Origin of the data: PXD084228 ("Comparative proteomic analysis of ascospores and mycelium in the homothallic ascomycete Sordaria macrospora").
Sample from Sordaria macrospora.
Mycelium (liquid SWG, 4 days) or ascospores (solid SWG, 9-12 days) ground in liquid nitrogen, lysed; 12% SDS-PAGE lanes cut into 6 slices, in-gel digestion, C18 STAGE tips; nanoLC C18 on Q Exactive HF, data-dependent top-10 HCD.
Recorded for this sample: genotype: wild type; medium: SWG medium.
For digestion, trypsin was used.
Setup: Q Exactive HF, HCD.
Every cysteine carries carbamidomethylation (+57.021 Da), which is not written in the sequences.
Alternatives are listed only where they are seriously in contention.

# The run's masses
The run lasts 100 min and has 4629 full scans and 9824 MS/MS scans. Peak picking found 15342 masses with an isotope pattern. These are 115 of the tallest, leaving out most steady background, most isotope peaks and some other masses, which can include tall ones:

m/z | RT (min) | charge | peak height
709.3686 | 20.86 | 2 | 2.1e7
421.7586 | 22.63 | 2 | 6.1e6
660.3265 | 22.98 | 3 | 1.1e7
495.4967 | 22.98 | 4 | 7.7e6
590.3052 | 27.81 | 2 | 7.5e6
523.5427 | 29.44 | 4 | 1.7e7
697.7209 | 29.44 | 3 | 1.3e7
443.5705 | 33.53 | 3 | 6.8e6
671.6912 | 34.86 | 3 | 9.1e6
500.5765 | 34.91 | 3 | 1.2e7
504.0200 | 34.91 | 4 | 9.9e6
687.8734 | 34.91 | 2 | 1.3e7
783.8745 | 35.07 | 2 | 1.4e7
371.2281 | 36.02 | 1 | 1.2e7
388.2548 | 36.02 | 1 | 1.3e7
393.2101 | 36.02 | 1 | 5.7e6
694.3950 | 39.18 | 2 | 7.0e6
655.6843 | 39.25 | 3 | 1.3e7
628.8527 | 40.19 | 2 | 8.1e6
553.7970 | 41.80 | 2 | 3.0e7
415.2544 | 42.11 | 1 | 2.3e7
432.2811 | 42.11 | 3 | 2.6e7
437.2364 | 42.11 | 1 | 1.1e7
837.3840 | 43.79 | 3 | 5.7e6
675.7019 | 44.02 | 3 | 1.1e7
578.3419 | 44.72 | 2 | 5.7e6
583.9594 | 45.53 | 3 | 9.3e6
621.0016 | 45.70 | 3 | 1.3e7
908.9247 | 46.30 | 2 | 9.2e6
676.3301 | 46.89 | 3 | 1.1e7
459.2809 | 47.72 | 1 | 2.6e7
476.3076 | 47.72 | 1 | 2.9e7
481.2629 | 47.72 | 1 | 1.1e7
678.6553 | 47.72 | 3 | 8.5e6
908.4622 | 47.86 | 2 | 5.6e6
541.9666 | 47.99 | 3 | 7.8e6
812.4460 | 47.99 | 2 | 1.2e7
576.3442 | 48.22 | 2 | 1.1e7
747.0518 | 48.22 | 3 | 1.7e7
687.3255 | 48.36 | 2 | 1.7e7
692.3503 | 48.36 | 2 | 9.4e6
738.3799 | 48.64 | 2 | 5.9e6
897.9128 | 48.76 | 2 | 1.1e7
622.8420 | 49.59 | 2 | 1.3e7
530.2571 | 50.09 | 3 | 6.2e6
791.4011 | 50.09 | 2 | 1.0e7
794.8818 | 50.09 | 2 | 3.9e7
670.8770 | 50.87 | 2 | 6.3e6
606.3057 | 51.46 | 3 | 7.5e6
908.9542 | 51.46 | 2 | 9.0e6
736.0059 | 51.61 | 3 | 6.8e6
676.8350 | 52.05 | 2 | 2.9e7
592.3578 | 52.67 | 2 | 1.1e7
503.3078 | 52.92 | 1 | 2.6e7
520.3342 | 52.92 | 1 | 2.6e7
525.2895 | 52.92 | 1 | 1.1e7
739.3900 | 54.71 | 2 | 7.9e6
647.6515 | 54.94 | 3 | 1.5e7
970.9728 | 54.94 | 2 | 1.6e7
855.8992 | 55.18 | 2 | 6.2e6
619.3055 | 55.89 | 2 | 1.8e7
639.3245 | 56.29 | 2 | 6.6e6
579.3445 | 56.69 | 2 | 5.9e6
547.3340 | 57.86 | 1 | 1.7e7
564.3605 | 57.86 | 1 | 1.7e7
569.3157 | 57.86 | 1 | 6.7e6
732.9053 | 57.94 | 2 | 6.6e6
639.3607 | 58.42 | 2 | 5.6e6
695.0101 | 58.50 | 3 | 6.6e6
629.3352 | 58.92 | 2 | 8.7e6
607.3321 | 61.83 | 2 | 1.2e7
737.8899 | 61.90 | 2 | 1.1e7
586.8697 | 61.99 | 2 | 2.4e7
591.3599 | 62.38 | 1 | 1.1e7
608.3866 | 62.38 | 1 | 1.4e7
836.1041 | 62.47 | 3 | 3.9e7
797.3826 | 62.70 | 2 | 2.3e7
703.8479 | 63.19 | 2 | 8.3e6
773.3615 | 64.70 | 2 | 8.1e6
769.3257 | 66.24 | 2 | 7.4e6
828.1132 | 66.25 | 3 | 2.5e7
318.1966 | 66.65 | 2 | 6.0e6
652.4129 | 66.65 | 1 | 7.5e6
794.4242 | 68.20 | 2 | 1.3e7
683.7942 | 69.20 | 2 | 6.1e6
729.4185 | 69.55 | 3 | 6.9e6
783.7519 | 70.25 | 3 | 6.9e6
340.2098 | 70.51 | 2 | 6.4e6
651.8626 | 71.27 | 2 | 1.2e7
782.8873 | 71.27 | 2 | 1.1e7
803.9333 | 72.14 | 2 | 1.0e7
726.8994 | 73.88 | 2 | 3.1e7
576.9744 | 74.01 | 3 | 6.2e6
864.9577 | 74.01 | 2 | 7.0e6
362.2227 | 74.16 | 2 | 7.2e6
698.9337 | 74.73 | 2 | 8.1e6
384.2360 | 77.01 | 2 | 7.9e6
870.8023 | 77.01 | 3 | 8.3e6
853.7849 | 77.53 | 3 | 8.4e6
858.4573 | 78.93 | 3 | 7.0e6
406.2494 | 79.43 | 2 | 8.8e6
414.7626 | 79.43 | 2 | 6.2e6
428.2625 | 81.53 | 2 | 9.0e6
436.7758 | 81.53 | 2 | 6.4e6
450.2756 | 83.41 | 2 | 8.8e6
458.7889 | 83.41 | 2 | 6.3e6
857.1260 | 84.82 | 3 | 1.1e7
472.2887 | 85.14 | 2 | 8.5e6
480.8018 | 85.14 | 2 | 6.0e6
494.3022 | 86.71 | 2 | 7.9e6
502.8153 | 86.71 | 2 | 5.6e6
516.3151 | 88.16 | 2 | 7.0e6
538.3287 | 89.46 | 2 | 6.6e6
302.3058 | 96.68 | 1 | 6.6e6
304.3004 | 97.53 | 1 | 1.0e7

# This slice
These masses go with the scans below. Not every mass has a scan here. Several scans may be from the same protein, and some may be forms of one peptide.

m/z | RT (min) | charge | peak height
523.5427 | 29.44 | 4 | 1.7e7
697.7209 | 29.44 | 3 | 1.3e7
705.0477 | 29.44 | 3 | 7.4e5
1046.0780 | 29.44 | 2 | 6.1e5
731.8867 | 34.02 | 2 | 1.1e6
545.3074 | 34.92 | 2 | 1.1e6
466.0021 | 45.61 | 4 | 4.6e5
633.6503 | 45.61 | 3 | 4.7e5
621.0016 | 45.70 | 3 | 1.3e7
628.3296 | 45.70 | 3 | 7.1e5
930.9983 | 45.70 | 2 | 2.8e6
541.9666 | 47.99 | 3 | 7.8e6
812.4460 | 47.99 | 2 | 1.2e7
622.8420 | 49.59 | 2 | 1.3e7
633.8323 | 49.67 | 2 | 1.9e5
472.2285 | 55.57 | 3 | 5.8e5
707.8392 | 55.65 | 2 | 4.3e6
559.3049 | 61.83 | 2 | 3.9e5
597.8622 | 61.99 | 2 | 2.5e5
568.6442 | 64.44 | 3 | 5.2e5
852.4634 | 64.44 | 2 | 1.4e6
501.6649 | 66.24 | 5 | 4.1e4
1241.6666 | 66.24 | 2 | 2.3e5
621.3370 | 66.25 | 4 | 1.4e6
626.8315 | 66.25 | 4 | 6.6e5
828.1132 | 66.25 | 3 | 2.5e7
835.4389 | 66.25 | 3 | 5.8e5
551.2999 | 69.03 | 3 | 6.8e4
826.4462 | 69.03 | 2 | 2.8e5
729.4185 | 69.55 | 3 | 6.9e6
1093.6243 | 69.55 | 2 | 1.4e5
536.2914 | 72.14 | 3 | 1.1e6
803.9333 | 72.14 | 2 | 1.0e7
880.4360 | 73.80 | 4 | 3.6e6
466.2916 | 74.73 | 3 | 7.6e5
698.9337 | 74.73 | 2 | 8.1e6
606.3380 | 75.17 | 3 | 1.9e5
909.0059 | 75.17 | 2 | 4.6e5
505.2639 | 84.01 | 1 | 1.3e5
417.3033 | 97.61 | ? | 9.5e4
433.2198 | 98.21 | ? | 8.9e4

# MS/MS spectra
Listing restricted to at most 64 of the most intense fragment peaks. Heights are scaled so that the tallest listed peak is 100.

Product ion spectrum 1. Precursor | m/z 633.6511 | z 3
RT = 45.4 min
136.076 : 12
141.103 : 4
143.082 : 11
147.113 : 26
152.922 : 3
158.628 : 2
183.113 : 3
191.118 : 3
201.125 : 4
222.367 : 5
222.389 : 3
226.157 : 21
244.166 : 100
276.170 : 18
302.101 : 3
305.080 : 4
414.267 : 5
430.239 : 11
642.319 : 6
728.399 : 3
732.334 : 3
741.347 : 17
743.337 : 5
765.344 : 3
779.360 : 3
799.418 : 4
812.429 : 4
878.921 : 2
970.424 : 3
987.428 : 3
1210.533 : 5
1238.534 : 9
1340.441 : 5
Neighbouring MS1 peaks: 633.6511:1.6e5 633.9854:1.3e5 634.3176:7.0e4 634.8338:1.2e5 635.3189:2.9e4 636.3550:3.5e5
Assigned peaks: 244.166 [y2] | 147.113 [y1] | 226.157 [y2-H2O] | 276.170 [int(FK)] | 741.347 [y15^2+] | 136.076 [imm Y] | 143.082 [b2] | 743.337 [b15^2+] | 414.267 [y4] | 799.418 [y9] | 728.399 [y8] | 987.428 [b9] | 732.334 [y15-H2O^2+] | 878.921 [y17^2+]
Best candidate: AAFKPAYEAIAAAGDAVPK plus a calcium ion in place of two protons (+37.947 Da), site not determined, 0.40 / something unlisted, 0.60
From: 5-methyltetrahydropteroyltriglutamate--homocysteine S-methyltransferase (SMACR_05345, A0A8S8ZWH3), if the peptide is right

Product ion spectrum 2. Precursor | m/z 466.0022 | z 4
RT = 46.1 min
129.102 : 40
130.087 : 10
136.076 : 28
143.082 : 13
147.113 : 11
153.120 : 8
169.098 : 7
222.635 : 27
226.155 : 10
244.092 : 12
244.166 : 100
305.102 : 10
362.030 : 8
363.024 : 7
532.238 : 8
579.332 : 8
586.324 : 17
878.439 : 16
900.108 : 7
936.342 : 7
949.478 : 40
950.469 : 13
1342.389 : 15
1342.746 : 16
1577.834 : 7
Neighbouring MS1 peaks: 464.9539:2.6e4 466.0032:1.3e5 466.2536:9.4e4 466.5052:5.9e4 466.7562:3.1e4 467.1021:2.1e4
Assigned peaks: 244.166 [y2] | 949.478 [b9] | 129.102 [y1-H2O] | 136.076 [imm Y] | 878.439 [b8] | 143.082 [b2] | 244.092 [int(AGD)] | 147.113 [y1] | 130.087 [y1-NH3] | 226.155 [y2-H2O] | 532.238 [int(PAYEA)] | 169.098 [int(PA)]
Best candidate: AAFKPAYEAIAAAGDAVPK, 0.90
From: 5-methyltetrahydropteroyltriglutamate--homocysteine S-methyltransferase (SMACR_05345, A0A8S8ZWH3)

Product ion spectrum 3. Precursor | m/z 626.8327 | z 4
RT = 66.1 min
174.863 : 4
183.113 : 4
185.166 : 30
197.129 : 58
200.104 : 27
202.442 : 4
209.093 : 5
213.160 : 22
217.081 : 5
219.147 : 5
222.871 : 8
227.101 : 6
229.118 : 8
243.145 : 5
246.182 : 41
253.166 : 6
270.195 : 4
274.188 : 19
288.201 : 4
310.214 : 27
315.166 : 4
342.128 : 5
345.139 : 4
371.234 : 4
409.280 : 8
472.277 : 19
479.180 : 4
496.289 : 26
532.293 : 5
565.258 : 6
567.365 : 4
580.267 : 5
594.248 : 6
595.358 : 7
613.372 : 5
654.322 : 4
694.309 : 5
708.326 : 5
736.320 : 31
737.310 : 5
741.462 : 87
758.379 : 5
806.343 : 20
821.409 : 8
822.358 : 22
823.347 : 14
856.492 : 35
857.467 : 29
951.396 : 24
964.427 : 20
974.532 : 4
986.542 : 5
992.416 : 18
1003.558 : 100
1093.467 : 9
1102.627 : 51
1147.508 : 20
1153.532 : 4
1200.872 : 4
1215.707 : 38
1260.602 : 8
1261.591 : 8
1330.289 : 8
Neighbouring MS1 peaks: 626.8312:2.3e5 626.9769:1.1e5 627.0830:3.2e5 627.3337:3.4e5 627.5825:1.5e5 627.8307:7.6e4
Assigned peaks: 1003.558 [y8] | 741.462 [y6] | 197.129 [int(PV)] | 1102.627 [y9] | 246.182 [y2] | 1215.707 [y10] | 856.492 [y7] | 736.320 [b8] | 185.166 [int(VL-CO)] | 310.214 [int(PVL)] | 200.104 [b3] | 496.289 [int(LRPE)] | 213.160 [int(VL)] | 964.427 [b10] | 472.277 [y4] | 1093.467 [b11] | 409.280 [int(PVLV)] | 229.118 [int(ID)] | 227.101 [int(EP)] | 209.093 [int(EP-H2O)] | 708.326 [a8] | 986.542 [y8-NH3] | 342.128 [int(DEP)] | 371.234 [y6^2+] | 315.166 [int(SVQ)]
Best candidate: AAGAESVQIDEPVLVFDLRPEVK with a sodium ion in place of a proton (+21.982 Da) (unlocalised), 0.90
From: 5-methyltetrahydropteroyltriglutamate--homocysteine S-methyltransferase (SMACR_05345, A0A8S8ZWH3)

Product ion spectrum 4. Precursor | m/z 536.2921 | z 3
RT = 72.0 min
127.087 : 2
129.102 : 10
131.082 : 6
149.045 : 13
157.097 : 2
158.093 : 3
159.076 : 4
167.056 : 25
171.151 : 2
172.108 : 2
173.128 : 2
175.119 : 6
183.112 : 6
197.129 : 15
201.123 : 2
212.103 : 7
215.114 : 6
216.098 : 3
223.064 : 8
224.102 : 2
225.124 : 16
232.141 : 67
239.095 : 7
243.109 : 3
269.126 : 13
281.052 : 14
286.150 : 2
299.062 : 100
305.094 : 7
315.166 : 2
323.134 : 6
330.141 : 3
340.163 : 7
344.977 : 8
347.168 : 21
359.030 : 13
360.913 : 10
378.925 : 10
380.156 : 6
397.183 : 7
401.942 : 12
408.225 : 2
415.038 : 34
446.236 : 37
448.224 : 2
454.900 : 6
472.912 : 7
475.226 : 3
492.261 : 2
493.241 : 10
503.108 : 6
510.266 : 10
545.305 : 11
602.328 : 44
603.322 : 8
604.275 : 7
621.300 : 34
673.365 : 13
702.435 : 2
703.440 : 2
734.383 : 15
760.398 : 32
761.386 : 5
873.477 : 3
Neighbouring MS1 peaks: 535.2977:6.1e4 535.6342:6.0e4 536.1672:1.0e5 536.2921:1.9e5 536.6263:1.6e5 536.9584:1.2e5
Assigned peaks: 232.141 [y2] | 602.328 [y6] | 446.236 [y4] | 621.300 [b6] | 760.398 [y8] | 347.168 [y3] | 225.124 [b2] | 734.383 [b7] | 197.129 [a2] | 269.126 [int(GPN)] | 673.365 [y7] | 545.305 [y5] | 493.241 [b5] | 129.102 [int(GV-CO)] | 604.275 [b6-NH3] | 212.103 [int(PN)] | 397.183 [int(GPNQ)] | 340.163 [int(PNQ)] | 175.119 [y1] | 215.114 [y2-NH3] | 131.082 [int(SA-CO)] | 183.112 [int(LS-H2O)] | 159.076 [int(SA)] | 158.093 [y1-NH3] | 873.477 [y9] | 243.109 [int(NQ)] | 216.098 [int(SAG)] | 330.141 [y3-NH3] | 475.226 [b5-H2O] | 173.128 [int(LS-CO)] | 315.166 [int(SAGV)] | 157.097 [int(GV)] | 201.123 [int(LS)]
Best candidate: (-17.03)-QLGPNQILSAGVVDGR, 0.99
From: 5-methyltetrahydropteroyltriglutamate--homocysteine S-methyltransferase (SMACR_05345, A0A8S8ZWH3)

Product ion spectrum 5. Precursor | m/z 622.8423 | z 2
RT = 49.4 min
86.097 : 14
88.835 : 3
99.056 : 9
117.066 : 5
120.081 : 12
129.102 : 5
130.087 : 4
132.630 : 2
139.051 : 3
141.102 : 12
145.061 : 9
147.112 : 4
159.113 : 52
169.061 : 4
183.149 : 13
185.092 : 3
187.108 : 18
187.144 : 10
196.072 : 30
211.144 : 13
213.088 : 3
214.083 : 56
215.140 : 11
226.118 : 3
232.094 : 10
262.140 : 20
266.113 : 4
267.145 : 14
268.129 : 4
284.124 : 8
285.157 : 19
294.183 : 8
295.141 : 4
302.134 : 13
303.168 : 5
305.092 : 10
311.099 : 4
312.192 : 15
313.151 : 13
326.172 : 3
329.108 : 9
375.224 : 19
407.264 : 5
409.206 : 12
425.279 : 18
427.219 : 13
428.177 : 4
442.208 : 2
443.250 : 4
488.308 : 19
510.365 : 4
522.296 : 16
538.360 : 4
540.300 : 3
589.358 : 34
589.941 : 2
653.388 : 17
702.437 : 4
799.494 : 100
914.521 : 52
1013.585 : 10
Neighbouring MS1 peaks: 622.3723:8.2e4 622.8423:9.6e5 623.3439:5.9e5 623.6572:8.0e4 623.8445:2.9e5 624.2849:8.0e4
Assigned peaks: 799.494 [y7] | 214.083 [b3-H2O] | 914.521 [y8] | 159.113 [int(SV-CO)] | 589.358 [y5] | 262.140 [y2] | 375.224 [y3] | 488.308 [y4] | 425.279 [int(PITL)] | 187.108 [int(SV)] | 653.388 [int(PITLLD)] | 312.192 [int(PIT)] | 86.097 [imm L/I] | 302.134 [int(SVD)] | 183.149 [int(PI-CO)] | 313.151 [b4-H2O] | 427.219 [int(DPIT)] | 211.144 [int(PI)] | 215.140 [int(IT)] | 232.094 [b3] | 187.144 [int(IT-CO)] | 1013.585 [y9] | 145.061 [b2] | 284.124 [int(SVD-H2O)] | 294.183 [int(PIT-H2O)] | 129.102 [y1-H2O] | 117.066 [a2] | 538.360 [int(PITLL)] | 428.177 [b5-H2O] | 443.250 [int(TLLD)] | 130.087 [y1-NH3] | 147.112 [y1] | 702.437 [y6] | 326.172 [int(DPI)] | 213.088 [int(DP)] | 185.092 [int(DP-CO)]
Best candidate: GSSVDPITLLDK, 0.99
From: 5-methyltetrahydropteroyltriglutamate--homocysteine S-methyltransferase (SMACR_05345, A0A8S8ZWH3)

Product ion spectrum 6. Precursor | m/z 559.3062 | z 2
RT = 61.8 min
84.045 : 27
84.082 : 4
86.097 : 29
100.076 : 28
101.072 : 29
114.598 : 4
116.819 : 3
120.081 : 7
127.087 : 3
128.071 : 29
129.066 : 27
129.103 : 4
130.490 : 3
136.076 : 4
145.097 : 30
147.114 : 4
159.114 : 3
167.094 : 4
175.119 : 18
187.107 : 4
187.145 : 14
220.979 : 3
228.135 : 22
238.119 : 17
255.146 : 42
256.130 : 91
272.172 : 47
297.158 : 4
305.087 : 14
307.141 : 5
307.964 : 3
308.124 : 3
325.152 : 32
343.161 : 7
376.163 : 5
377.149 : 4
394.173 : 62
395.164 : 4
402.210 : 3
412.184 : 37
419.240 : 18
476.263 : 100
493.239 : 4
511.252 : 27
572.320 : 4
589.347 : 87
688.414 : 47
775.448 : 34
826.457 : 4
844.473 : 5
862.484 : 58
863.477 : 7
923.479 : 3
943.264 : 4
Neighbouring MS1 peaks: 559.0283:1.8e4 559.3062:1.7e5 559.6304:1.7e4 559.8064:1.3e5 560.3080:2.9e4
Assigned peaks: 476.263 [y4] | 256.130 [b2] | 589.347 [y5] | 862.484 [y8] | 272.172 [y2] | 688.414 [y6] | 255.146 [y2-NH3] | 412.184 [b4-H2O] | 775.448 [y7] | 325.152 [b3-H2O] | 128.071 [b1] | 101.072 [imm Q] | 86.097 [imm L/I] | 100.076 [a1] | 84.045 [imm Q-NH3] | 511.252 [b5-H2O] | 228.135 [a2] | 419.240 [y3] | 175.119 [y1] | 238.119 [b2-H2O] | 120.081 [imm F] | 343.161 [b3] | 844.473 [y8-H2O] | 187.107 [int(SV)] | 572.320 [y5-NH3] | 402.210 [y3-NH3] | 159.114 [int(SV-CO)]
Best candidate: (+27.99)-VQSSVLGFPR, 0.90
From: 5-methyltetrahydropteroyltriglutamate--homocysteine S-methyltransferase (SMACR_05345, A0A8S8ZWH3)

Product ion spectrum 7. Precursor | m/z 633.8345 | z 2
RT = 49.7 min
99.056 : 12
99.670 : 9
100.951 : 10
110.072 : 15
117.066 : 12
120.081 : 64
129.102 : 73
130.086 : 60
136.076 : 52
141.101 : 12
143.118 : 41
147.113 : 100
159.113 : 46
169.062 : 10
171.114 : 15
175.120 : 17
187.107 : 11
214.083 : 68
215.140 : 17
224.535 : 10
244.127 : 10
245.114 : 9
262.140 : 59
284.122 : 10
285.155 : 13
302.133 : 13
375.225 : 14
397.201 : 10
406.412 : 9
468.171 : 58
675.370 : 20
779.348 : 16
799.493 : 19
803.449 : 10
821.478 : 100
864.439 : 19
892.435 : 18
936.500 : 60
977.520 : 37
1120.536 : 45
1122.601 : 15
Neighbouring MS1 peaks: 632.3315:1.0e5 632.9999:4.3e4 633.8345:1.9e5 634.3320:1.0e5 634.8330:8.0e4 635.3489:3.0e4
Compared with scan 5, the neutral mass is about 21.98 Da heavier. The peaks in common include scan 5's y1, y2, y3 and y7. Shifted by that mass: scan 5's y8 to 936.500.
Assigned peaks: 147.113 [y1] | 129.102 [y1-H2O] | 214.083 [b3-H2O] | 130.086 [y1-NH3] | 936.500 [y8] | 262.140 [y2] | 468.171 [b5] | 159.113 [int(SV-CO)] | 1120.536 [b11] | 799.493 [y7] | 864.439 [a9] | 892.435 [b9] | 215.140 [int(IT)] | 779.348 [b8] | 1122.601 [y10] | 375.225 [y3] | 117.066 [a2] | 187.107 [int(SV)] | 244.127 [y2-H2O] | 245.114 [y2-NH3]
Best candidate: GSSVDPITLLDK, carrying a sodium ion in place of a proton (+21.982 Da) at an undetermined site, 0.90
From: 5-methyltetrahydropteroyltriglutamate--homocysteine S-methyltransferase (SMACR_05345, A0A8S8ZWH3)

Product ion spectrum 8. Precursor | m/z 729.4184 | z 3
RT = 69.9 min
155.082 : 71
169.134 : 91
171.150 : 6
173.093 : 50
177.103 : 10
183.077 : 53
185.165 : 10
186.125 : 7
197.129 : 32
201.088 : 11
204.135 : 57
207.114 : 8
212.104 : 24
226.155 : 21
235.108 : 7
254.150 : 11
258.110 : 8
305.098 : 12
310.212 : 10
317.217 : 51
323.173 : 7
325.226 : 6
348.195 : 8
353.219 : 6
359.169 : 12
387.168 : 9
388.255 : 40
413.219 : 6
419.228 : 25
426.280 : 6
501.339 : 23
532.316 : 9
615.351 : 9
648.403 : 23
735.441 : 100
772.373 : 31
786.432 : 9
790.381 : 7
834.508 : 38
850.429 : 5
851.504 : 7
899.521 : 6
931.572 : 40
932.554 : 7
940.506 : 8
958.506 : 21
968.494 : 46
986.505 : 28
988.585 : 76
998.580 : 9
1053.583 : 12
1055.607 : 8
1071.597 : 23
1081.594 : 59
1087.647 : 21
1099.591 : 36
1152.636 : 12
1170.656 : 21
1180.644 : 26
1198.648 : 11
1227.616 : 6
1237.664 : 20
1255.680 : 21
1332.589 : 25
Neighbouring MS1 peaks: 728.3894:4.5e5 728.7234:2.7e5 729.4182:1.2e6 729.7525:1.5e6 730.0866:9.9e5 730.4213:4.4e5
Assigned peaks: 735.441 [y7] | 169.134 [int(PV-CO)] | 988.585 [y10] | 155.082 [int(GP)] | 1081.594 [b10-H2O] | 204.135 [y2] | 183.077 [b2-H2O] | 317.217 [y3] | 173.093 [a2] | 968.494 [b9-H2O] | 388.255 [y4] | 931.572 [y9] | 834.508 [y8] | 1099.591 [b10] | 197.129 [int(PV)] | 772.373 [b7-H2O] | 986.505 [b9] | 1180.644 [b11-H2O] | 419.228 [int(SFLA)] | 1071.597 [a10] | 501.339 [y5] | 648.403 [y6] | 1087.647 [y11] | 958.506 [a9] | 1255.680 [b12] | 1170.656 [a11] | 1237.664 [b12-H2O] | 254.150 [int(VGP)] | 201.088 [b2] | 1198.648 [b11] | 310.212 [int(PVL)] | 615.351 [int(PVSFLA)] | 387.168 [b4-H2O] | 207.114 [int(SF-CO)] | 258.110 [b3] | 348.195 [int(SFL)] | 186.125 [y2-H2O] | 790.381 [b7] | 235.108 [int(SF)] | 353.219 [int(VGPV)]
Best candidate: EAGFQTRPVLVGPVSFLALGK, 0.99
From: 5-methyltetrahydropteroyltriglutamate--homocysteine S-methyltransferase (SMACR_05345, A0A8S8ZWH3)

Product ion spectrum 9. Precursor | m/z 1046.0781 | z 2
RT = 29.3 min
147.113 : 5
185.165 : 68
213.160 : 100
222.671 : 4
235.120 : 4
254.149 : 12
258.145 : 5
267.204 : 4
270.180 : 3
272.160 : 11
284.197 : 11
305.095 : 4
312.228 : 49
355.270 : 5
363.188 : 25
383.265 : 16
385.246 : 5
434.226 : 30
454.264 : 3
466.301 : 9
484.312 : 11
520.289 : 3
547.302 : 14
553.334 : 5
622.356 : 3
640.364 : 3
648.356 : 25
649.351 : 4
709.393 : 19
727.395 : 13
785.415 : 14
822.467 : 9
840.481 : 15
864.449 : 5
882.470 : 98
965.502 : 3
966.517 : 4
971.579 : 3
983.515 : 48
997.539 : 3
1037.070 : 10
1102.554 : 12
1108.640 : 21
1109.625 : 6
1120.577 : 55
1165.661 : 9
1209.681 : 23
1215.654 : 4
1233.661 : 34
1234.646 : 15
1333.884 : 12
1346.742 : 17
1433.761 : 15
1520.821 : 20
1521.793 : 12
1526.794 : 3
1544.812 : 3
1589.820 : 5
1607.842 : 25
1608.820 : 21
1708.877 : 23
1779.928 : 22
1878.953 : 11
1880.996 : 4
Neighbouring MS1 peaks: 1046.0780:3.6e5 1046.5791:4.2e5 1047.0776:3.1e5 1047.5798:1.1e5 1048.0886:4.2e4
Assigned peaks: 213.160 [b2] | 882.470 [y8] | 185.165 [a2] | 1120.577 [y10] | 312.228 [b3] | 983.515 [y9] | 1233.661 [y11] | 434.226 [y4] | 1607.842 [y15] | 363.188 [y3] | 648.356 [y6] | 1708.877 [y16] | 1209.681 [b12] | 1779.928 [y17] | 1108.640 [b11] | 1520.821 [y14] | 1346.742 [y12] | 383.265 [b4] | 840.481 [b9-H2O] | 1433.761 [y13] | 547.302 [y5] | 785.415 [y7] | 727.395 [b8-H2O] | 1102.554 [y10-H2O] | 254.149 [int(VAT-H2O)] | 272.160 [int(VAT)] | 484.312 [b5] | 284.197 [int(IVA)] | 1037.070 [prec-H2O^2+] | 466.301 [b5-H2O] | 385.246 [int(IVAT)] | 258.145 [y2-H2O] | 147.113 [y1] | 1589.820 [y15-H2O] | 553.334 [b6-H2O] | 355.270 [a4] | 864.449 [y8-H2O] | 1215.654 [y11-H2O] | 235.120 [int(PH)] | 965.502 [y9-H2O] | 520.289 [int(PHTLA)] | 640.364 [b7-H2O] | 971.579 [b10]
Best candidate: VIVATSSSLLHTPHTLASEK, 0.99
From: 5-methyltetrahydropteroyltriglutamate--homocysteine S-methyltransferase (SMACR_05345, A0A8S8ZWH3)

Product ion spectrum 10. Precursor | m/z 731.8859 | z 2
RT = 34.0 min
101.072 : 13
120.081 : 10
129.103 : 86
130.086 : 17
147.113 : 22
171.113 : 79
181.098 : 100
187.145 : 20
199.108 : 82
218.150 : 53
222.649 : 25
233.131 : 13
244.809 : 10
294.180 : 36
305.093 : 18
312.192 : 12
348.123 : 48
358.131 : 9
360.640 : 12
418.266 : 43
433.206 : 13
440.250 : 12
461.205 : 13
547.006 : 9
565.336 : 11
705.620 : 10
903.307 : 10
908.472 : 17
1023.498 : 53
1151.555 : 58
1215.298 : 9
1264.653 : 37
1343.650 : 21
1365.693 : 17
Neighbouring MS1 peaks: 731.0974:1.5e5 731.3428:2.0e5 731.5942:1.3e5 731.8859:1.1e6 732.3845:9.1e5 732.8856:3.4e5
Assigned peaks: 181.098 [b2-H2O] | 129.103 [y1-H2O] | 199.108 [b2] | 171.113 [a2] | 218.150 [y2] | 418.266 [y4] | 1264.653 [y11] | 294.180 [b3-H2O] | 147.113 [y1] | 130.086 [y1-NH3] | 1365.693 [y12] | 101.072 [imm Q] | 312.192 [b3] | 440.250 [b4] | 565.336 [y5] | 120.081 [imm F]
Best candidate: PTLQDNQTFSLAK, 0.99
From: 5-methyltetrahydropteroyltriglutamate--homocysteine S-methyltransferase (SMACR_05345, A0A8S8ZWH3)

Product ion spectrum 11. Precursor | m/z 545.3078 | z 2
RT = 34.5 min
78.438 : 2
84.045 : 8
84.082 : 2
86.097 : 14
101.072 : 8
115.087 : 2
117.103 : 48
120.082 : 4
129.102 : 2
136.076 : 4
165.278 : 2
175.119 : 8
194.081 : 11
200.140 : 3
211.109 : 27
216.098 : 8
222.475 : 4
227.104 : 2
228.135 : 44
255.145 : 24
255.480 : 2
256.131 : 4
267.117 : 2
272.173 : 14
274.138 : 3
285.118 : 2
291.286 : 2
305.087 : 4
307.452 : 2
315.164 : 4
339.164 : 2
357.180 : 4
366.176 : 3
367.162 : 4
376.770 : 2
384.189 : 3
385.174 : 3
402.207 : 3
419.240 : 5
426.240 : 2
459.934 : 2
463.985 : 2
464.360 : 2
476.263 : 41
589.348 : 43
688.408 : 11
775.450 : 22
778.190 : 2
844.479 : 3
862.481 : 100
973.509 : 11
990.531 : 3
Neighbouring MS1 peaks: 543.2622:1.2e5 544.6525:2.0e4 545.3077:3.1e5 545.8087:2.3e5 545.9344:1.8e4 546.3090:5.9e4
Compared with scan 6, this peptide measures about 28.00 Da lighter. The peaks in common include that scan's y1, y2, y3, y4, y5, y6, y7 and y8. Shifted by that mass: scan 6's b2 to 228.135, b3 to 315.164.
Assigned peaks: 862.481 [y8] | 228.135 [b2] | 589.348 [y5] | 476.263 [y4] | 211.109 [b2-NH3] | 255.145 [y2-NH3] | 775.450 [y7] | 86.097 [imm L/I] | 272.173 [y2] | 688.408 [y6] | 973.509 [y9-NH3] | 101.072 [imm Q] | 175.119 [y1] | 84.045 [imm Q-NH3] | 216.098 [int(QS)] | 419.240 [y3] | 315.164 [b3] | 120.082 [imm F] | 256.131 [int(SSV-H2O)] | 384.189 [b4-H2O] | 990.531 [y9] | 844.479 [y8-H2O] | 200.140 [a2] | 402.207 [y3-NH3] | 274.138 [int(SSV)] | 385.174 [b4-NH3]
Best candidate: VQSSVLGFPR, 0.99
From: 5-methyltetrahydropteroyltriglutamate--homocysteine S-methyltransferase (SMACR_05345, A0A8S8ZWH3)

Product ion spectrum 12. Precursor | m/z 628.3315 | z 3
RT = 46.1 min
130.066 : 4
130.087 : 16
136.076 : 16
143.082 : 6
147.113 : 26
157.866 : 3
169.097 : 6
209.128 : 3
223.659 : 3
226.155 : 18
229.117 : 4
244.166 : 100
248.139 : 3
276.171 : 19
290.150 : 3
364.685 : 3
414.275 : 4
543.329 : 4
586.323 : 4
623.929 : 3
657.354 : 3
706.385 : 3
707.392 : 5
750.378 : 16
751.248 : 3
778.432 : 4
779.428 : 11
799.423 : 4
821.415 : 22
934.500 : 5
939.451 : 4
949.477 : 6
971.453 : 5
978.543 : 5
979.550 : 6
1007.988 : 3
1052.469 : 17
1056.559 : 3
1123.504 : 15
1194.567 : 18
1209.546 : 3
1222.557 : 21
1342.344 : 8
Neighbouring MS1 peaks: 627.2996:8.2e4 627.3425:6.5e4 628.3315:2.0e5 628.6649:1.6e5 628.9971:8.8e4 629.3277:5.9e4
Against scan 2, this peptide measures about 21.99 Da heavier. The peaks in common include scan 2's b2, b9, y1 and y2.
Assigned peaks: 244.166 [y2] | 147.113 [y1] | 821.415 [y9] | 276.171 [int(FK)] | 226.155 [y2-H2O] | 130.087 [y1-NH3] | 750.378 [y8] | 136.076 [imm Y] | 169.097 [int(PA)] | 949.477 [b9] | 143.082 [b2] | 934.500 [y10] | 414.275 [y4] | 290.150 [b3]
Best candidate: AAFKPAYEAIAAAGDAVPK plus a sodium ion in place of a proton (+21.982 Da), site not determined, 0.90
From: 5-methyltetrahydropteroyltriglutamate--homocysteine S-methyltransferase (SMACR_05345, A0A8S8ZWH3)

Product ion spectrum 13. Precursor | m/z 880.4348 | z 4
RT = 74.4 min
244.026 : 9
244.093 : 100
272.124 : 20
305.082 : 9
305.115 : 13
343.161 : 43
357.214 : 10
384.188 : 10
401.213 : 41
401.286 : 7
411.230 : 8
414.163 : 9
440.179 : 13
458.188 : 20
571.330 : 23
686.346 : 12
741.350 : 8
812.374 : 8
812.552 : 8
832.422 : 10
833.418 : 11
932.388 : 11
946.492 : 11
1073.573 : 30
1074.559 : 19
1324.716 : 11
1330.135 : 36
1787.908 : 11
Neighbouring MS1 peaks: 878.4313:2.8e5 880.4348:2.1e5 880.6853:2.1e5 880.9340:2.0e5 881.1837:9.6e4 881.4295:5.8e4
Assigned peaks: 244.093 [b3] | 343.161 [b4] | 401.213 [y3] | 458.188 [b5] | 272.124 [int(GVD)] | 1074.559 [y9] | 440.179 [b5-H2O] | 686.346 [y6] | 833.418 [y7] | 946.492 [y8] | 1324.716 [y11] | 384.188 [y3-NH3] | 414.163 [int(PSND)]
Best candidate: DAGVDIIPSNDFAHYDHVLDHIQLFN(+0.98)AVPER, 0.90
From: 5-methyltetrahydropteroyltriglutamate--homocysteine S-methyltransferase (SMACR_05345, A0A8S8ZWH3)

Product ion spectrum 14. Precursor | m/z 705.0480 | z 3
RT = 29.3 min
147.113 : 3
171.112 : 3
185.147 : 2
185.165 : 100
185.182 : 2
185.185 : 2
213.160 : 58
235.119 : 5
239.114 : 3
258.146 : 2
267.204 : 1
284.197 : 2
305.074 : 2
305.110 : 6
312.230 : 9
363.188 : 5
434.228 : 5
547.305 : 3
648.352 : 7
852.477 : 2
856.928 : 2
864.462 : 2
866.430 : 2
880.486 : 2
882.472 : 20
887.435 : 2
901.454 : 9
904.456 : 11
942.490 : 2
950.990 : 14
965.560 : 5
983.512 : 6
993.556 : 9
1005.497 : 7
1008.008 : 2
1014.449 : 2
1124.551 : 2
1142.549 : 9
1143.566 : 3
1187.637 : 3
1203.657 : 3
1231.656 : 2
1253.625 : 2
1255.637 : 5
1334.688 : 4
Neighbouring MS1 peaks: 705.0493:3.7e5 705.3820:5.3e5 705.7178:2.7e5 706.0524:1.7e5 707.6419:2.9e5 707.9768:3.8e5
Assigned peaks: no ion series assigned
Best candidate: no peptide assigned

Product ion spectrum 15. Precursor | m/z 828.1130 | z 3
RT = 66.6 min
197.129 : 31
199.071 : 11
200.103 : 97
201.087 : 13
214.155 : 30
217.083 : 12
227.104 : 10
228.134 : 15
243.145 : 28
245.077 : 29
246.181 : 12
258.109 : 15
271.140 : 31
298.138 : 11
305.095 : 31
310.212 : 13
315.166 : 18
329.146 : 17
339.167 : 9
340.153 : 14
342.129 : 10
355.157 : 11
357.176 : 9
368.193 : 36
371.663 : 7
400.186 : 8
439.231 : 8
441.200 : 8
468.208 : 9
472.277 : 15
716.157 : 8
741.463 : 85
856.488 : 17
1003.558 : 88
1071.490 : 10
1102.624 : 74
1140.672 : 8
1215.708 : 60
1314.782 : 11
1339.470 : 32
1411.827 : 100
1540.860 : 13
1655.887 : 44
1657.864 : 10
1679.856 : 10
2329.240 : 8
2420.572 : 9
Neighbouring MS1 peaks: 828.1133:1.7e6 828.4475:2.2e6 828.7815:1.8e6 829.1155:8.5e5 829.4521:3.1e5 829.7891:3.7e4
Relative to scan 3, the neutral mass is about 21.98 Da lighter. Shared peaks include scan 3's b3, y2, y4, y6, y7, y8, y9 and y10. Shifted by that mass: that scan's b11 to 1071.490.
Assigned peaks: 1411.827 [y12] | 200.103 [b3] | 1003.558 [y8] | 741.463 [y6] | 1102.624 [y9] | 1215.708 [y10] | 1655.887 [y14] | 271.140 [b4] | 197.129 [int(PV)] | 245.077 [int(DE)] | 243.145 [a4] | 315.166 [int(SVQ)] | 329.146 [int(AGAE)] | 856.488 [y7] | 258.109 [int(GAE)] | 228.134 [int(VQ)] | 472.277 [y4] | 201.087 [int(AE)] | 1540.860 [y13] | 310.212 [int(PVL)] | 217.083 [int(ES)] | 246.181 [y2] | 199.071 [int(ES-H2O)] | 1314.782 [y11] | 1071.490 [b11] | 342.129 [int(DEP)] | 227.104 [int(EP)] | 357.176 [int(QID)] | 400.186 [b5] | 441.200 [int(DEPV)]
Best candidate: AAGAESVQIDEPVLVFDLRPEVK, 0.99
From: 5-methyltetrahydropteroyltriglutamate--homocysteine S-methyltransferase (SMACR_05345, A0A8S8ZWH3)

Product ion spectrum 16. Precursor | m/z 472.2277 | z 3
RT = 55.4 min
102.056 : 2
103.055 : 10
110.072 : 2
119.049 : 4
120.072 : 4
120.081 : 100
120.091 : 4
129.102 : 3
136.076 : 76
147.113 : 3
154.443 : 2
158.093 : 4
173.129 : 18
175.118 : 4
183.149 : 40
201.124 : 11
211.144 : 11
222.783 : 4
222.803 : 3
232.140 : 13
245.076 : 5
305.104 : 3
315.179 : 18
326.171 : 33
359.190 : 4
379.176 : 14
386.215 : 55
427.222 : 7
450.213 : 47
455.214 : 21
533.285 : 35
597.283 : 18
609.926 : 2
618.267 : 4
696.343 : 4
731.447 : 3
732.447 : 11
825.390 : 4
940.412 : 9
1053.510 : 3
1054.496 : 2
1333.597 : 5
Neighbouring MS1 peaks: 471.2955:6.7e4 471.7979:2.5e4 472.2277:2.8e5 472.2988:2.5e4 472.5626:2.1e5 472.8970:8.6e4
Assigned peaks: 120.081 [imm F] | 136.076 [imm Y] | 386.215 [y4-CH4SO] | 450.213 [y4] | 183.149 [int(PL-CO)] | 533.285 [y5-CH4SO] | 326.171 [int(PLD)] | 455.214 [int(PLDE)] | 597.283 [y5] | 173.129 [a2] | 315.179 [y3-CH4SO] | 379.176 [y3] | 232.140 [y2] | 201.124 [b2] | 211.144 [int(PL)] | 940.412 [y8-CH4SO] | 245.076 [int(DE)] | 696.343 [y6-CH4SO] | 175.118 [y1] | 158.093 [y1-NH3] | 825.390 [y7-CH4SO] | 102.056 [imm E]
Best candidate: LSPLDEYFAM(+15.99)GR, 0.99
From: 5-methyltetrahydropteroyltriglutamate--homocysteine S-methyltransferase (SMACR_05345, A0A8S8ZWH3)

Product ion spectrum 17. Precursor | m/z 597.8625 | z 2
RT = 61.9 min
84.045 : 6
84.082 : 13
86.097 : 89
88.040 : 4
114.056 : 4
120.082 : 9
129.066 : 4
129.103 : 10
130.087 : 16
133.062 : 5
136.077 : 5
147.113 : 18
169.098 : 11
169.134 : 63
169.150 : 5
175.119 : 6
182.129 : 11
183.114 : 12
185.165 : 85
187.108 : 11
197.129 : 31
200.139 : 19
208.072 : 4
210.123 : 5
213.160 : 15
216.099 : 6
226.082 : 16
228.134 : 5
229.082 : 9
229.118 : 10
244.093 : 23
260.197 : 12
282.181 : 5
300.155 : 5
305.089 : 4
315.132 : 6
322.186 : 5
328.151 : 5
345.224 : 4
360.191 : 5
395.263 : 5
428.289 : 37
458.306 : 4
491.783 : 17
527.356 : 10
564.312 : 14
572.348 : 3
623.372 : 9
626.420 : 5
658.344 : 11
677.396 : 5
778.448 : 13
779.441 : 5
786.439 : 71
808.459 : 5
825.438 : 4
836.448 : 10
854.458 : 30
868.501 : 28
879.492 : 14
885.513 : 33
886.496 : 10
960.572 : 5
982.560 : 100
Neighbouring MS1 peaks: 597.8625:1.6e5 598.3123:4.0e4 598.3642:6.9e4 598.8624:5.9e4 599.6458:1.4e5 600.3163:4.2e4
Assigned peaks: 982.560 [y8] | 86.097 [imm L/I] | 185.165 [a2] | 786.439 [y6] | 169.134 [int(VP-CO)] | 885.513 [y7] | 197.129 [int(VP)] | 147.113 [y1] | 491.783 [y8^2+] | 130.087 [y1-NH3] | 213.160 [b2] | 84.082 [imm K-NH3] | 260.197 [y2] | 129.103 [y1-H2O] | 623.372 [y5] | 136.077 [imm Y] | 360.191 [int(PVY)] | 572.348 [b5]
Best candidate: LVPVYVELLK + a sodium ion in place of a proton (+21.982 Da) (site open), 0.90
From: 5-methyltetrahydropteroyltriglutamate--homocysteine S-methyltransferase (SMACR_05345, A0A8S8ZWH3)

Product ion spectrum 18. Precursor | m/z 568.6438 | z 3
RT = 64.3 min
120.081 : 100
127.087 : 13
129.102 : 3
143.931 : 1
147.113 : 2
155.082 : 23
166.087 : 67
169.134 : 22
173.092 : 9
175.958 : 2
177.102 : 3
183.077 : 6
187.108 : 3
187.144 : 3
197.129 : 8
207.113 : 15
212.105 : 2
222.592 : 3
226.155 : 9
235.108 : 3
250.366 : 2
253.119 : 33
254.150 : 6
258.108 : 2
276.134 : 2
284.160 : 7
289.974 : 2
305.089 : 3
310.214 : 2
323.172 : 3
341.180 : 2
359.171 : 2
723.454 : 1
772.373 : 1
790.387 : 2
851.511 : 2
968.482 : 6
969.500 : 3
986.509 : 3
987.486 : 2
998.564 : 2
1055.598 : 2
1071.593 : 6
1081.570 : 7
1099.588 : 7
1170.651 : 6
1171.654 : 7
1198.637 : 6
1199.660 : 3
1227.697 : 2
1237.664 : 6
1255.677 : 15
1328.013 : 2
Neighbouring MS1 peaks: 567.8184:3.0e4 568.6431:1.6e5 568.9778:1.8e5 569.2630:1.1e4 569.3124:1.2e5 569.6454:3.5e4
Relative to scan 8, the neutral mass is about 482.32 Da lighter. Recurring here: scan 8's b3, b7, b9, b10 and b12. Shifted by that mass: scan 8's y7 to 253.119 (y2 here).
Assigned peaks: 120.081 [imm F] | 166.087 [y1] | 253.119 [y2] | 155.082 [int(GP)] | 169.134 [int(PV-CO)] | 1255.677 [b12] | 127.087 [int(GP-CO)] | 173.092 [a2] | 197.129 [int(PV)] | 1081.570 [b10-H2O] | 284.160 [int(PVS)] | 1099.588 [b10] | 1237.664 [b12-H2O] | 1071.593 [a10] | 183.077 [b2-H2O] | 254.150 [int(VGP)] | 968.482 [b9-H2O] | 235.108 [y2-H2O] | 986.509 [b9] | 187.108 [int(VS)] | 790.387 [b7] | 276.134 [int(FQ)] | 341.180 [int(GPVS)] | 258.108 [b3] | 310.214 [int(PVL)] | 772.373 [b7-H2O]
Best candidate: EAGFQTRPVLVGPVSF, 0.99
From: 5-methyltetrahydropteroyltriglutamate--homocysteine S-methyltransferase (SMACR_05345, A0A8S8ZWH3)

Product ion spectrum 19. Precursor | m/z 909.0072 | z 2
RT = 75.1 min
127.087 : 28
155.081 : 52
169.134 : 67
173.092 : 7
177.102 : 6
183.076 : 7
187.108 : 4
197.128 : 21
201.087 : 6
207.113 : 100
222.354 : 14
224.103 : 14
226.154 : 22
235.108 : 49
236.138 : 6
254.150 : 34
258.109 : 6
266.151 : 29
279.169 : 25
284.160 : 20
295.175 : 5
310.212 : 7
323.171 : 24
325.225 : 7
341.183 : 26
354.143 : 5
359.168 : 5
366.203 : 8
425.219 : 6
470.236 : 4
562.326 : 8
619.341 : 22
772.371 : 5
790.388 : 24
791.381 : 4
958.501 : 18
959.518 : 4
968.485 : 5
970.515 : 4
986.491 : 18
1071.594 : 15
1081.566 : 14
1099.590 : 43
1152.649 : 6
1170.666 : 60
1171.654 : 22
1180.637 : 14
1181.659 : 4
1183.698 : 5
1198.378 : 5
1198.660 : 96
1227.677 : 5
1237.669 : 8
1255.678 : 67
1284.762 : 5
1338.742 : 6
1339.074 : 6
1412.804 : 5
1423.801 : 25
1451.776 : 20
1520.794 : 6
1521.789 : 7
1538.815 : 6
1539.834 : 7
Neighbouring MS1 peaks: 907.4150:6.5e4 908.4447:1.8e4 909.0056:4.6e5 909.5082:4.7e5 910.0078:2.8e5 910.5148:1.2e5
Compared with scan 18, this peptide measures about 113.09 Da heavier. Shared peaks include that scan's b3, b7, b9, b10 and b12. Moved by the same mass: scan 18's y1 to 279.169 (y2 here), y2 to 366.203 (y3 here).
Assigned peaks: 1198.660 [b11] | 1255.678 [b12] | 1170.666 [a11] | 1099.590 [b10] | 254.150 [int(VGP)] | 266.151 [int(PVS-H2O)] | 341.183 [int(GPVS)] | 1423.801 [a14] | 279.169 [y2] | 790.388 [b7] | 619.341 [y6] | 284.160 [int(PVS)] | 1451.776 [b14] | 986.491 [b9] | 1071.594 [a10] | 1180.637 [b11-H2O] | 1081.566 [b10-H2O] | 366.203 [y3] | 1237.669 [b12-H2O] | 562.326 [y5] | 310.212 [int(PVL)] | 183.076 [b2-H2O] | 173.092 [a2] | 1521.789 [b15-NH3] | 201.087 [b2] | 1520.794 [b15-H2O] | 258.109 [b3] | 1538.815 [b15] | 1284.762 [y12] | 968.485 [b9-H2O] | 1412.804 [y13] | 1227.677 [a12] | 1183.698 [y11] | 772.371 [b7-H2O]
Best candidate: EAGFQTRPVLVGPVSFL, 0.99
From: 5-methyltetrahydropteroyltriglutamate--homocysteine S-methyltransferase (SMACR_05345, A0A8S8ZWH3)

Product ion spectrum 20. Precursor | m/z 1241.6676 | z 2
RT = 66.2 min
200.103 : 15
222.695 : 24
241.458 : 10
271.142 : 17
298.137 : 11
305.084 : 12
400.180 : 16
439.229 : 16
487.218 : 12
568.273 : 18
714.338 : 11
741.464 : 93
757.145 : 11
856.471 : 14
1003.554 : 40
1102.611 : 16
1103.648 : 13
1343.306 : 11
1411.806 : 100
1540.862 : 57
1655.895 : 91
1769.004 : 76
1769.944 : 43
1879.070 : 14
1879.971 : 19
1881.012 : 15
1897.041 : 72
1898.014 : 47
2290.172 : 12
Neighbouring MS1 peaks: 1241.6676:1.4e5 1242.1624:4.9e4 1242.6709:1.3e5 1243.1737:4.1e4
Same neutral mass as scan 15, in a different charge state and at about the same time. Recurring here: scan 15's b4, b5, y6, y8, y9, y12, y13 and y14.
Assigned peaks: 1411.806 [y12] | 741.464 [y6] | 1655.895 [y14] | 1769.004 [y15] | 1897.041 [y16] | 1540.862 [y13] | 1003.554 [y8] | 568.273 [b7-H2O] | 271.142 [b4] | 1102.611 [y9] | 400.180 [b5] | 200.103 [b3] | 487.218 [b6] | 714.338 [b8]
Best candidate: AAGAESVQIDEPVLVFDLRPEVK, 0.99
From: 5-methyltetrahydropteroyltriglutamate--homocysteine S-methyltransferase (SMACR_05345, A0A8S8ZWH3)

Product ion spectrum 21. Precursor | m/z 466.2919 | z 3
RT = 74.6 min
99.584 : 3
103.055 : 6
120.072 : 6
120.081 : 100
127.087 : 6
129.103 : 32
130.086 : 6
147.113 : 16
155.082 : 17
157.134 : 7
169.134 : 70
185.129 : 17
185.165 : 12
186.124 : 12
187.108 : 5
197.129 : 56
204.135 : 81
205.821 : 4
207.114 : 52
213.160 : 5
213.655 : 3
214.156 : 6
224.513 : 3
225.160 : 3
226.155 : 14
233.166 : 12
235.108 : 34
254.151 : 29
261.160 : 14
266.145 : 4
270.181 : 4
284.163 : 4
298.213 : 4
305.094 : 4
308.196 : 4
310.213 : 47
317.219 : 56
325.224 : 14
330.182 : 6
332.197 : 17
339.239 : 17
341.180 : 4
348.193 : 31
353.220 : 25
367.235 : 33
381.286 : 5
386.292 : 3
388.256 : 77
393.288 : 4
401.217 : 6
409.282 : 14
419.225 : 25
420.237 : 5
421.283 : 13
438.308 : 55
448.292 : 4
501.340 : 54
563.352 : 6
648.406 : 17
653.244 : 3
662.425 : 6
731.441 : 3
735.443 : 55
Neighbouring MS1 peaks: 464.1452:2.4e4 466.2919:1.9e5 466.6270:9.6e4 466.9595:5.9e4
Against scan 8, this peptide measures about 789.38 Da lighter. The peaks in common include scan 8's y2, y3, y4, y5, y6 and y7. Shifted by that mass: scan 8's b9 to 197.129 (b2 here), b10 to 310.213 (b3 here).
Assigned peaks: 120.081 [imm F] | 204.135 [y2] | 388.256 [y4] | 169.134 [a2] | 197.129 [b2] | 317.219 [y3] | 735.443 [y7] | 501.340 [y5] | 207.114 [int(SF-CO)] | 310.213 [b3] | 235.108 [int(SF)] | 367.235 [int(LVGP)] | 129.103 [y1-H2O] | 348.193 [int(SFL)] | 254.151 [int(VGP)] | 353.220 [int(VGPV)] | 185.129 [int(LA)] | 155.082 [int(GP)] | 648.406 [y6] | 332.197 [int(FLA)] | 147.113 [y1] | 261.160 [int(FL)] | 409.282 [b4] | 186.124 [y2-H2O] | 185.165 [int(VL-CO)] | 233.166 [int(FL-CO)] | 157.134 [int(LA-CO)] | 662.425 [b7] | 330.182 [int(SFL-H2O)] | 127.087 [int(GP-CO)] | 563.352 [b6] | 130.086 [y1-NH3] | 381.286 [a4] | 187.108 [y2-NH3] | 213.160 [int(VL)] | 448.292 [b5-H2O] | 341.180 [int(GPVS)] | 284.163 [int(PVS)] | 270.181 [int(LVG)] | 298.213 [int(LAL)] | 731.441 [b8-H2O]
Best candidate: PVLVGPVSFLALGK, 0.99
From: 5-methyltetrahydropteroyltriglutamate--homocysteine S-methyltransferase (SMACR_05345, A0A8S8ZWH3)

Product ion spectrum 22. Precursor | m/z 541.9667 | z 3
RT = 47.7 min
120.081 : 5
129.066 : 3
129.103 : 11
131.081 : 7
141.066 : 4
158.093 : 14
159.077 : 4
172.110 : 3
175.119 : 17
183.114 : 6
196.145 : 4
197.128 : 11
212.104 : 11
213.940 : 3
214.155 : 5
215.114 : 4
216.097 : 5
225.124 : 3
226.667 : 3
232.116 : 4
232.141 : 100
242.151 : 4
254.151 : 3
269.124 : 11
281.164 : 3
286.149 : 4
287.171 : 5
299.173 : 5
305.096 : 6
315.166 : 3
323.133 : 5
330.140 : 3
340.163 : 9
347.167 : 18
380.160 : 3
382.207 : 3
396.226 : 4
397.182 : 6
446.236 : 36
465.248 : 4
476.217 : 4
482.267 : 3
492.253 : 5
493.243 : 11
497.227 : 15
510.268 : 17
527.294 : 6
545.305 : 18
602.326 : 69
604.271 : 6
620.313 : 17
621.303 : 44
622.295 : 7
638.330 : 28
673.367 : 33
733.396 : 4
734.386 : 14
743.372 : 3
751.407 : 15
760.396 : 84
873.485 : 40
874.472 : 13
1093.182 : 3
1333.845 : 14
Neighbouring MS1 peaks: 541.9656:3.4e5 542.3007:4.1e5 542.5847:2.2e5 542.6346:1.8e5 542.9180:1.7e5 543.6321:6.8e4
Against scan 4, this peptide measures about 17.02 Da heavier. Recurring here: scan 4's y2, y3, y4, y5, y6, y7, y8 and y9. Moved by the same mass: scan 4's b2 to 242.151, b5 to 510.268, b6 to 638.330, b7 to 751.407.
Assigned peaks: 232.141 [y2] | 760.396 [y8] | 602.326 [y6] | 621.303 [b6-NH3] | 873.485 [y9] | 446.236 [y4] | 673.367 [y7] | 638.330 [b6] | 347.167 [y3] | 545.305 [y5] | 620.313 [b6-H2O] | 175.119 [y1] | 510.268 [b5] | 751.407 [b7] | 158.093 [y1-NH3] | 734.386 [b7-NH3] | 269.124 [int(GPN)] | 212.104 [int(PN)] | 493.243 [b5-NH3] | 340.163 [int(PNQ)] | 131.081 [int(SA-CO)] | 397.182 [int(GPNQ)] | 527.294 [y5-H2O] | 214.155 [a2] | 492.253 [b5-H2O] | 216.097 [int(SAG)] | 299.173 [b3] | 215.114 [y2-NH3] | 396.226 [b4] | 242.151 [b2] | 733.396 [b7-H2O] | 159.077 [int(SA)] | 141.066 [int(SA-H2O)] | 225.124 [b2-NH3] | 129.066 [int(AG)] | 743.372 [y8-NH3] | 315.166 [int(SAGV)] | 281.164 [b3-H2O] | 382.207 [int(LGPN)] | 330.140 [y3-NH3]
Best candidate: QLGPNQILSAGVVDGR, 0.99
From: 5-methyltetrahydropteroyltriglutamate--homocysteine S-methyltransferase (SMACR_05345, A0A8S8ZWH3)

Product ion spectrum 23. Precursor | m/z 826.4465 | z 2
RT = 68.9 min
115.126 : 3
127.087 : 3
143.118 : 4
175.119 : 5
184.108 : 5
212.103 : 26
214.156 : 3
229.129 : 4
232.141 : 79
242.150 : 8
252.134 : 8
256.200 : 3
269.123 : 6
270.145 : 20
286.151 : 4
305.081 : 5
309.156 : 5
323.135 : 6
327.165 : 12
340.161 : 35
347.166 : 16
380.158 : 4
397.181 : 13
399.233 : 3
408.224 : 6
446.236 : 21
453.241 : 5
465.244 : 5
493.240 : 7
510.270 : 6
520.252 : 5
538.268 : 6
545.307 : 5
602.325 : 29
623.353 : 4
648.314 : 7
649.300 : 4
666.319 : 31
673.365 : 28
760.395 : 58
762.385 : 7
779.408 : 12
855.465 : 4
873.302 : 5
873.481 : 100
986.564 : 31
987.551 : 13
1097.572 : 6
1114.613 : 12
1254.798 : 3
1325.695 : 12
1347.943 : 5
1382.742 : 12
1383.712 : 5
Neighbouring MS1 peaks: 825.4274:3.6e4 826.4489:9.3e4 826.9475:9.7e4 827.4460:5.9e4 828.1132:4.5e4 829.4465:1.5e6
Against scan 22, the neutral mass is about 28.00 Da heavier. The peaks in common include that scan's y2, y3, y4, y5, y6, y7, y8 and y9. Moved by the same mass: scan 22's b2 to 270.145, b3 to 327.165, b5 to 538.268, b6 to 666.319, b7 to 779.408.
Assigned peaks: 873.481 [y9] | 232.141 [y2] | 760.395 [y8] | 340.161 [int(PNQ)] | 986.564 [y10] | 666.319 [b6] | 602.325 [y6] | 673.365 [y7] | 212.103 [int(PN)] | 446.236 [y4] | 270.145 [b2] | 347.166 [y3] | 397.181 [int(GPNQ)] | 1114.613 [y11] | 779.408 [b7] | 1382.742 [y14] | 327.165 [b3] | 242.150 [a2] | 252.134 [b2-H2O] | 762.385 [b7-NH3] | 648.314 [b6-H2O] | 510.270 [a5] | 269.123 [int(GPN)] | 538.268 [b5] | 184.108 [int(PN-CO)] | 309.156 [b3-H2O] | 520.252 [b5-H2O] | 545.307 [y5] | 175.119 [y1] | 649.300 [b6-NH3] | 855.465 [y9-H2O]
Best candidate: (+27.99)-QLGPNQILSAGVVDGR, 0.85 / something unlisted, 0.15
From: 5-methyltetrahydropteroyltriglutamate--homocysteine S-methyltransferase (SMACR_05345, A0A8S8ZWH3)

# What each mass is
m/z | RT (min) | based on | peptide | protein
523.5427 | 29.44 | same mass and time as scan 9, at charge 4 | VIVATSSSLLHTPHTLASEK | 5-methyltetrahydropteroyltriglutamate--homocysteine S-methyltransferase (A0A8S8ZWH3)
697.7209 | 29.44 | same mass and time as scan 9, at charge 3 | VIVATSSSLLHTPHTLASEK | 5-methyltetrahydropteroyltriglutamate--homocysteine S-methyltransferase (A0A8S8ZWH3)
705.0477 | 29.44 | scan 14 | unknown | -
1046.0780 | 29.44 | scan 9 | VIVATSSSLLHTPHTLASEK | 5-methyltetrahydropteroyltriglutamate--homocysteine S-methyltransferase (A0A8S8ZWH3)
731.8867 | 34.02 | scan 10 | PTLQDNQTFSLAK | 5-methyltetrahydropteroyltriglutamate--homocysteine S-methyltransferase (A0A8S8ZWH3)
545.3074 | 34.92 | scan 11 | VQSSVLGFPR | 5-methyltetrahydropteroyltriglutamate--homocysteine S-methyltransferase (A0A8S8ZWH3)
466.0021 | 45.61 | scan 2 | AAFKPAYEAIAAAGDAVPK | 5-methyltetrahydropteroyltriglutamate--homocysteine S-methyltransferase (A0A8S8ZWH3)
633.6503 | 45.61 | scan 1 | AAFKPAYEAIAAAGDAVPK, carrying a calcium ion in place of two protons (+37.947 Da) at an undetermined site (only a guess) | 5-methyltetrahydropteroyltriglutamate--homocysteine S-methyltransferase (A0A8S8ZWH3), if the peptide is right
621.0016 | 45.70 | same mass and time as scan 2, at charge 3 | AAFKPAYEAIAAAGDAVPK | 5-methyltetrahydropteroyltriglutamate--homocysteine S-methyltransferase (A0A8S8ZWH3)
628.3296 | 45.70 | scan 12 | AAFKPAYEAIAAAGDAVPK + a sodium ion in place of a proton (+21.982 Da) (site open) | 5-methyltetrahydropteroyltriglutamate--homocysteine S-methyltransferase (A0A8S8ZWH3)
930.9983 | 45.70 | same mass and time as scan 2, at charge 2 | AAFKPAYEAIAAAGDAVPK | 5-methyltetrahydropteroyltriglutamate--homocysteine S-methyltransferase (A0A8S8ZWH3)
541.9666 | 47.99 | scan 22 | QLGPNQILSAGVVDGR | 5-methyltetrahydropteroyltriglutamate--homocysteine S-methyltransferase (A0A8S8ZWH3)
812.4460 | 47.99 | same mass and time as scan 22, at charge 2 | QLGPNQILSAGVVDGR | 5-methyltetrahydropteroyltriglutamate--homocysteine S-methyltransferase (A0A8S8ZWH3)
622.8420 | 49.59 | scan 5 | GSSVDPITLLDK | 5-methyltetrahydropteroyltriglutamate--homocysteine S-methyltransferase (A0A8S8ZWH3)
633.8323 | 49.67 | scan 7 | GSSVDPITLLDK + a sodium ion in place of a proton (+21.982 Da) (site open) | 5-methyltetrahydropteroyltriglutamate--homocysteine S-methyltransferase (A0A8S8ZWH3)
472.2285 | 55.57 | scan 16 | LSPLDEYFAM(+15.99)GR | 5-methyltetrahydropteroyltriglutamate--homocysteine S-methyltransferase (A0A8S8ZWH3)
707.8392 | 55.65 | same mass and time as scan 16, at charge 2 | LSPLDEYFAM(+15.99)GR | 5-methyltetrahydropteroyltriglutamate--homocysteine S-methyltransferase (A0A8S8ZWH3)
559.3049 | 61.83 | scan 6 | (+27.99)-VQSSVLGFPR | 5-methyltetrahydropteroyltriglutamate--homocysteine S-methyltransferase (A0A8S8ZWH3)
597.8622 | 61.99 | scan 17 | LVPVYVELLK, carrying a sodium ion in place of a proton (+21.982 Da) at an undetermined site | 5-methyltetrahydropteroyltriglutamate--homocysteine S-methyltransferase (A0A8S8ZWH3)
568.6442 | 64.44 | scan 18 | EAGFQTRPVLVGPVSF | 5-methyltetrahydropteroyltriglutamate--homocysteine S-methyltransferase (A0A8S8ZWH3)
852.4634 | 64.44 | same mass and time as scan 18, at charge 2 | EAGFQTRPVLVGPVSF | 5-methyltetrahydropteroyltriglutamate--homocysteine S-methyltransferase (A0A8S8ZWH3)
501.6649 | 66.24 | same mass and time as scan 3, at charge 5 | AAGAESVQIDEPVLVFDLRPEVK and a sodium ion in place of a proton (+21.982 Da), position not fixed by the fragments | 5-methyltetrahydropteroyltriglutamate--homocysteine S-methyltransferase (A0A8S8ZWH3)
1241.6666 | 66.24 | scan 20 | AAGAESVQIDEPVLVFDLRPEVK | 5-methyltetrahydropteroyltriglutamate--homocysteine S-methyltransferase (A0A8S8ZWH3)
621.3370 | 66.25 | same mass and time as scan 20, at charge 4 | AAGAESVQIDEPVLVFDLRPEVK | 5-methyltetrahydropteroyltriglutamate--homocysteine S-methyltransferase (A0A8S8ZWH3)
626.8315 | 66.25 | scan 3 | AAGAESVQIDEPVLVFDLRPEVK + a sodium ion in place of a proton (+21.982 Da) (site open) | 5-methyltetrahydropteroyltriglutamate--homocysteine S-methyltransferase (A0A8S8ZWH3)
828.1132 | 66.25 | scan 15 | AAGAESVQIDEPVLVFDLRPEVK | 5-methyltetrahydropteroyltriglutamate--homocysteine S-methyltransferase (A0A8S8ZWH3)
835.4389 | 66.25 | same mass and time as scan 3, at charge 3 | AAGAESVQIDEPVLVFDLRPEVK with a sodium ion in place of a proton (+21.982 Da); the site is not settled | 5-methyltetrahydropteroyltriglutamate--homocysteine S-methyltransferase (A0A8S8ZWH3)
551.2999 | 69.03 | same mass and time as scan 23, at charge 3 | (+27.99)-QLGPNQILSAGVVDGR | 5-methyltetrahydropteroyltriglutamate--homocysteine S-methyltransferase (A0A8S8ZWH3)
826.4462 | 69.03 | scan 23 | (+27.99)-QLGPNQILSAGVVDGR | 5-methyltetrahydropteroyltriglutamate--homocysteine S-methyltransferase (A0A8S8ZWH3)
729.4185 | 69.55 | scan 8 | EAGFQTRPVLVGPVSFLALGK | 5-methyltetrahydropteroyltriglutamate--homocysteine S-methyltransferase (A0A8S8ZWH3)
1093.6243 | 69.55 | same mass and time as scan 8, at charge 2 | EAGFQTRPVLVGPVSFLALGK | 5-methyltetrahydropteroyltriglutamate--homocysteine S-methyltransferase (A0A8S8ZWH3)
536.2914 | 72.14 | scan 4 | (-17.03)-QLGPNQILSAGVVDGR | 5-methyltetrahydropteroyltriglutamate--homocysteine S-methyltransferase (A0A8S8ZWH3)
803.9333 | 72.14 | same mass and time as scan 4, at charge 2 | (-17.03)-QLGPNQILSAGVVDGR | 5-methyltetrahydropteroyltriglutamate--homocysteine S-methyltransferase (A0A8S8ZWH3)
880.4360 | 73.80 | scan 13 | DAGVDIIPSNDFAHYDHVLDHIQLFN(+0.98)AVPER | 5-methyltetrahydropteroyltriglutamate--homocysteine S-methyltransferase (A0A8S8ZWH3)
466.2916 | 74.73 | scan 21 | PVLVGPVSFLALGK | 5-methyltetrahydropteroyltriglutamate--homocysteine S-methyltransferase (A0A8S8ZWH3)
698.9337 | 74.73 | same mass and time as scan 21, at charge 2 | PVLVGPVSFLALGK | 5-methyltetrahydropteroyltriglutamate--homocysteine S-methyltransferase (A0A8S8ZWH3)
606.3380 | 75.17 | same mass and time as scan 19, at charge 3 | EAGFQTRPVLVGPVSFL | 5-methyltetrahydropteroyltriglutamate--homocysteine S-methyltransferase (A0A8S8ZWH3)
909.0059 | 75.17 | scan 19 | EAGFQTRPVLVGPVSFL | 5-methyltetrahydropteroyltriglutamate--homocysteine S-methyltransferase (A0A8S8ZWH3)
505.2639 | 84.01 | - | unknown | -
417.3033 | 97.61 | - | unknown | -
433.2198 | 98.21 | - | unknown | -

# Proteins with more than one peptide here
- Scans 2, 3, 4, 5, 6, 7, 8, 9, 10, 11, 12, 13, 15, 16, 17, 18, 19, 20, 21, 22 and 23: 14 peptides of 5-methyltetrahydropteroyltriglutamate--homocysteine S-methyltransferase (SMACR_05345, A0A8S8ZWH3). These scans cover residues 2-11, 52-82, 88-99, 126-138, 151-171, 175-196, 200-241, 284-299 and 325-344 of its 769 residues. Scan 1 may belong here too.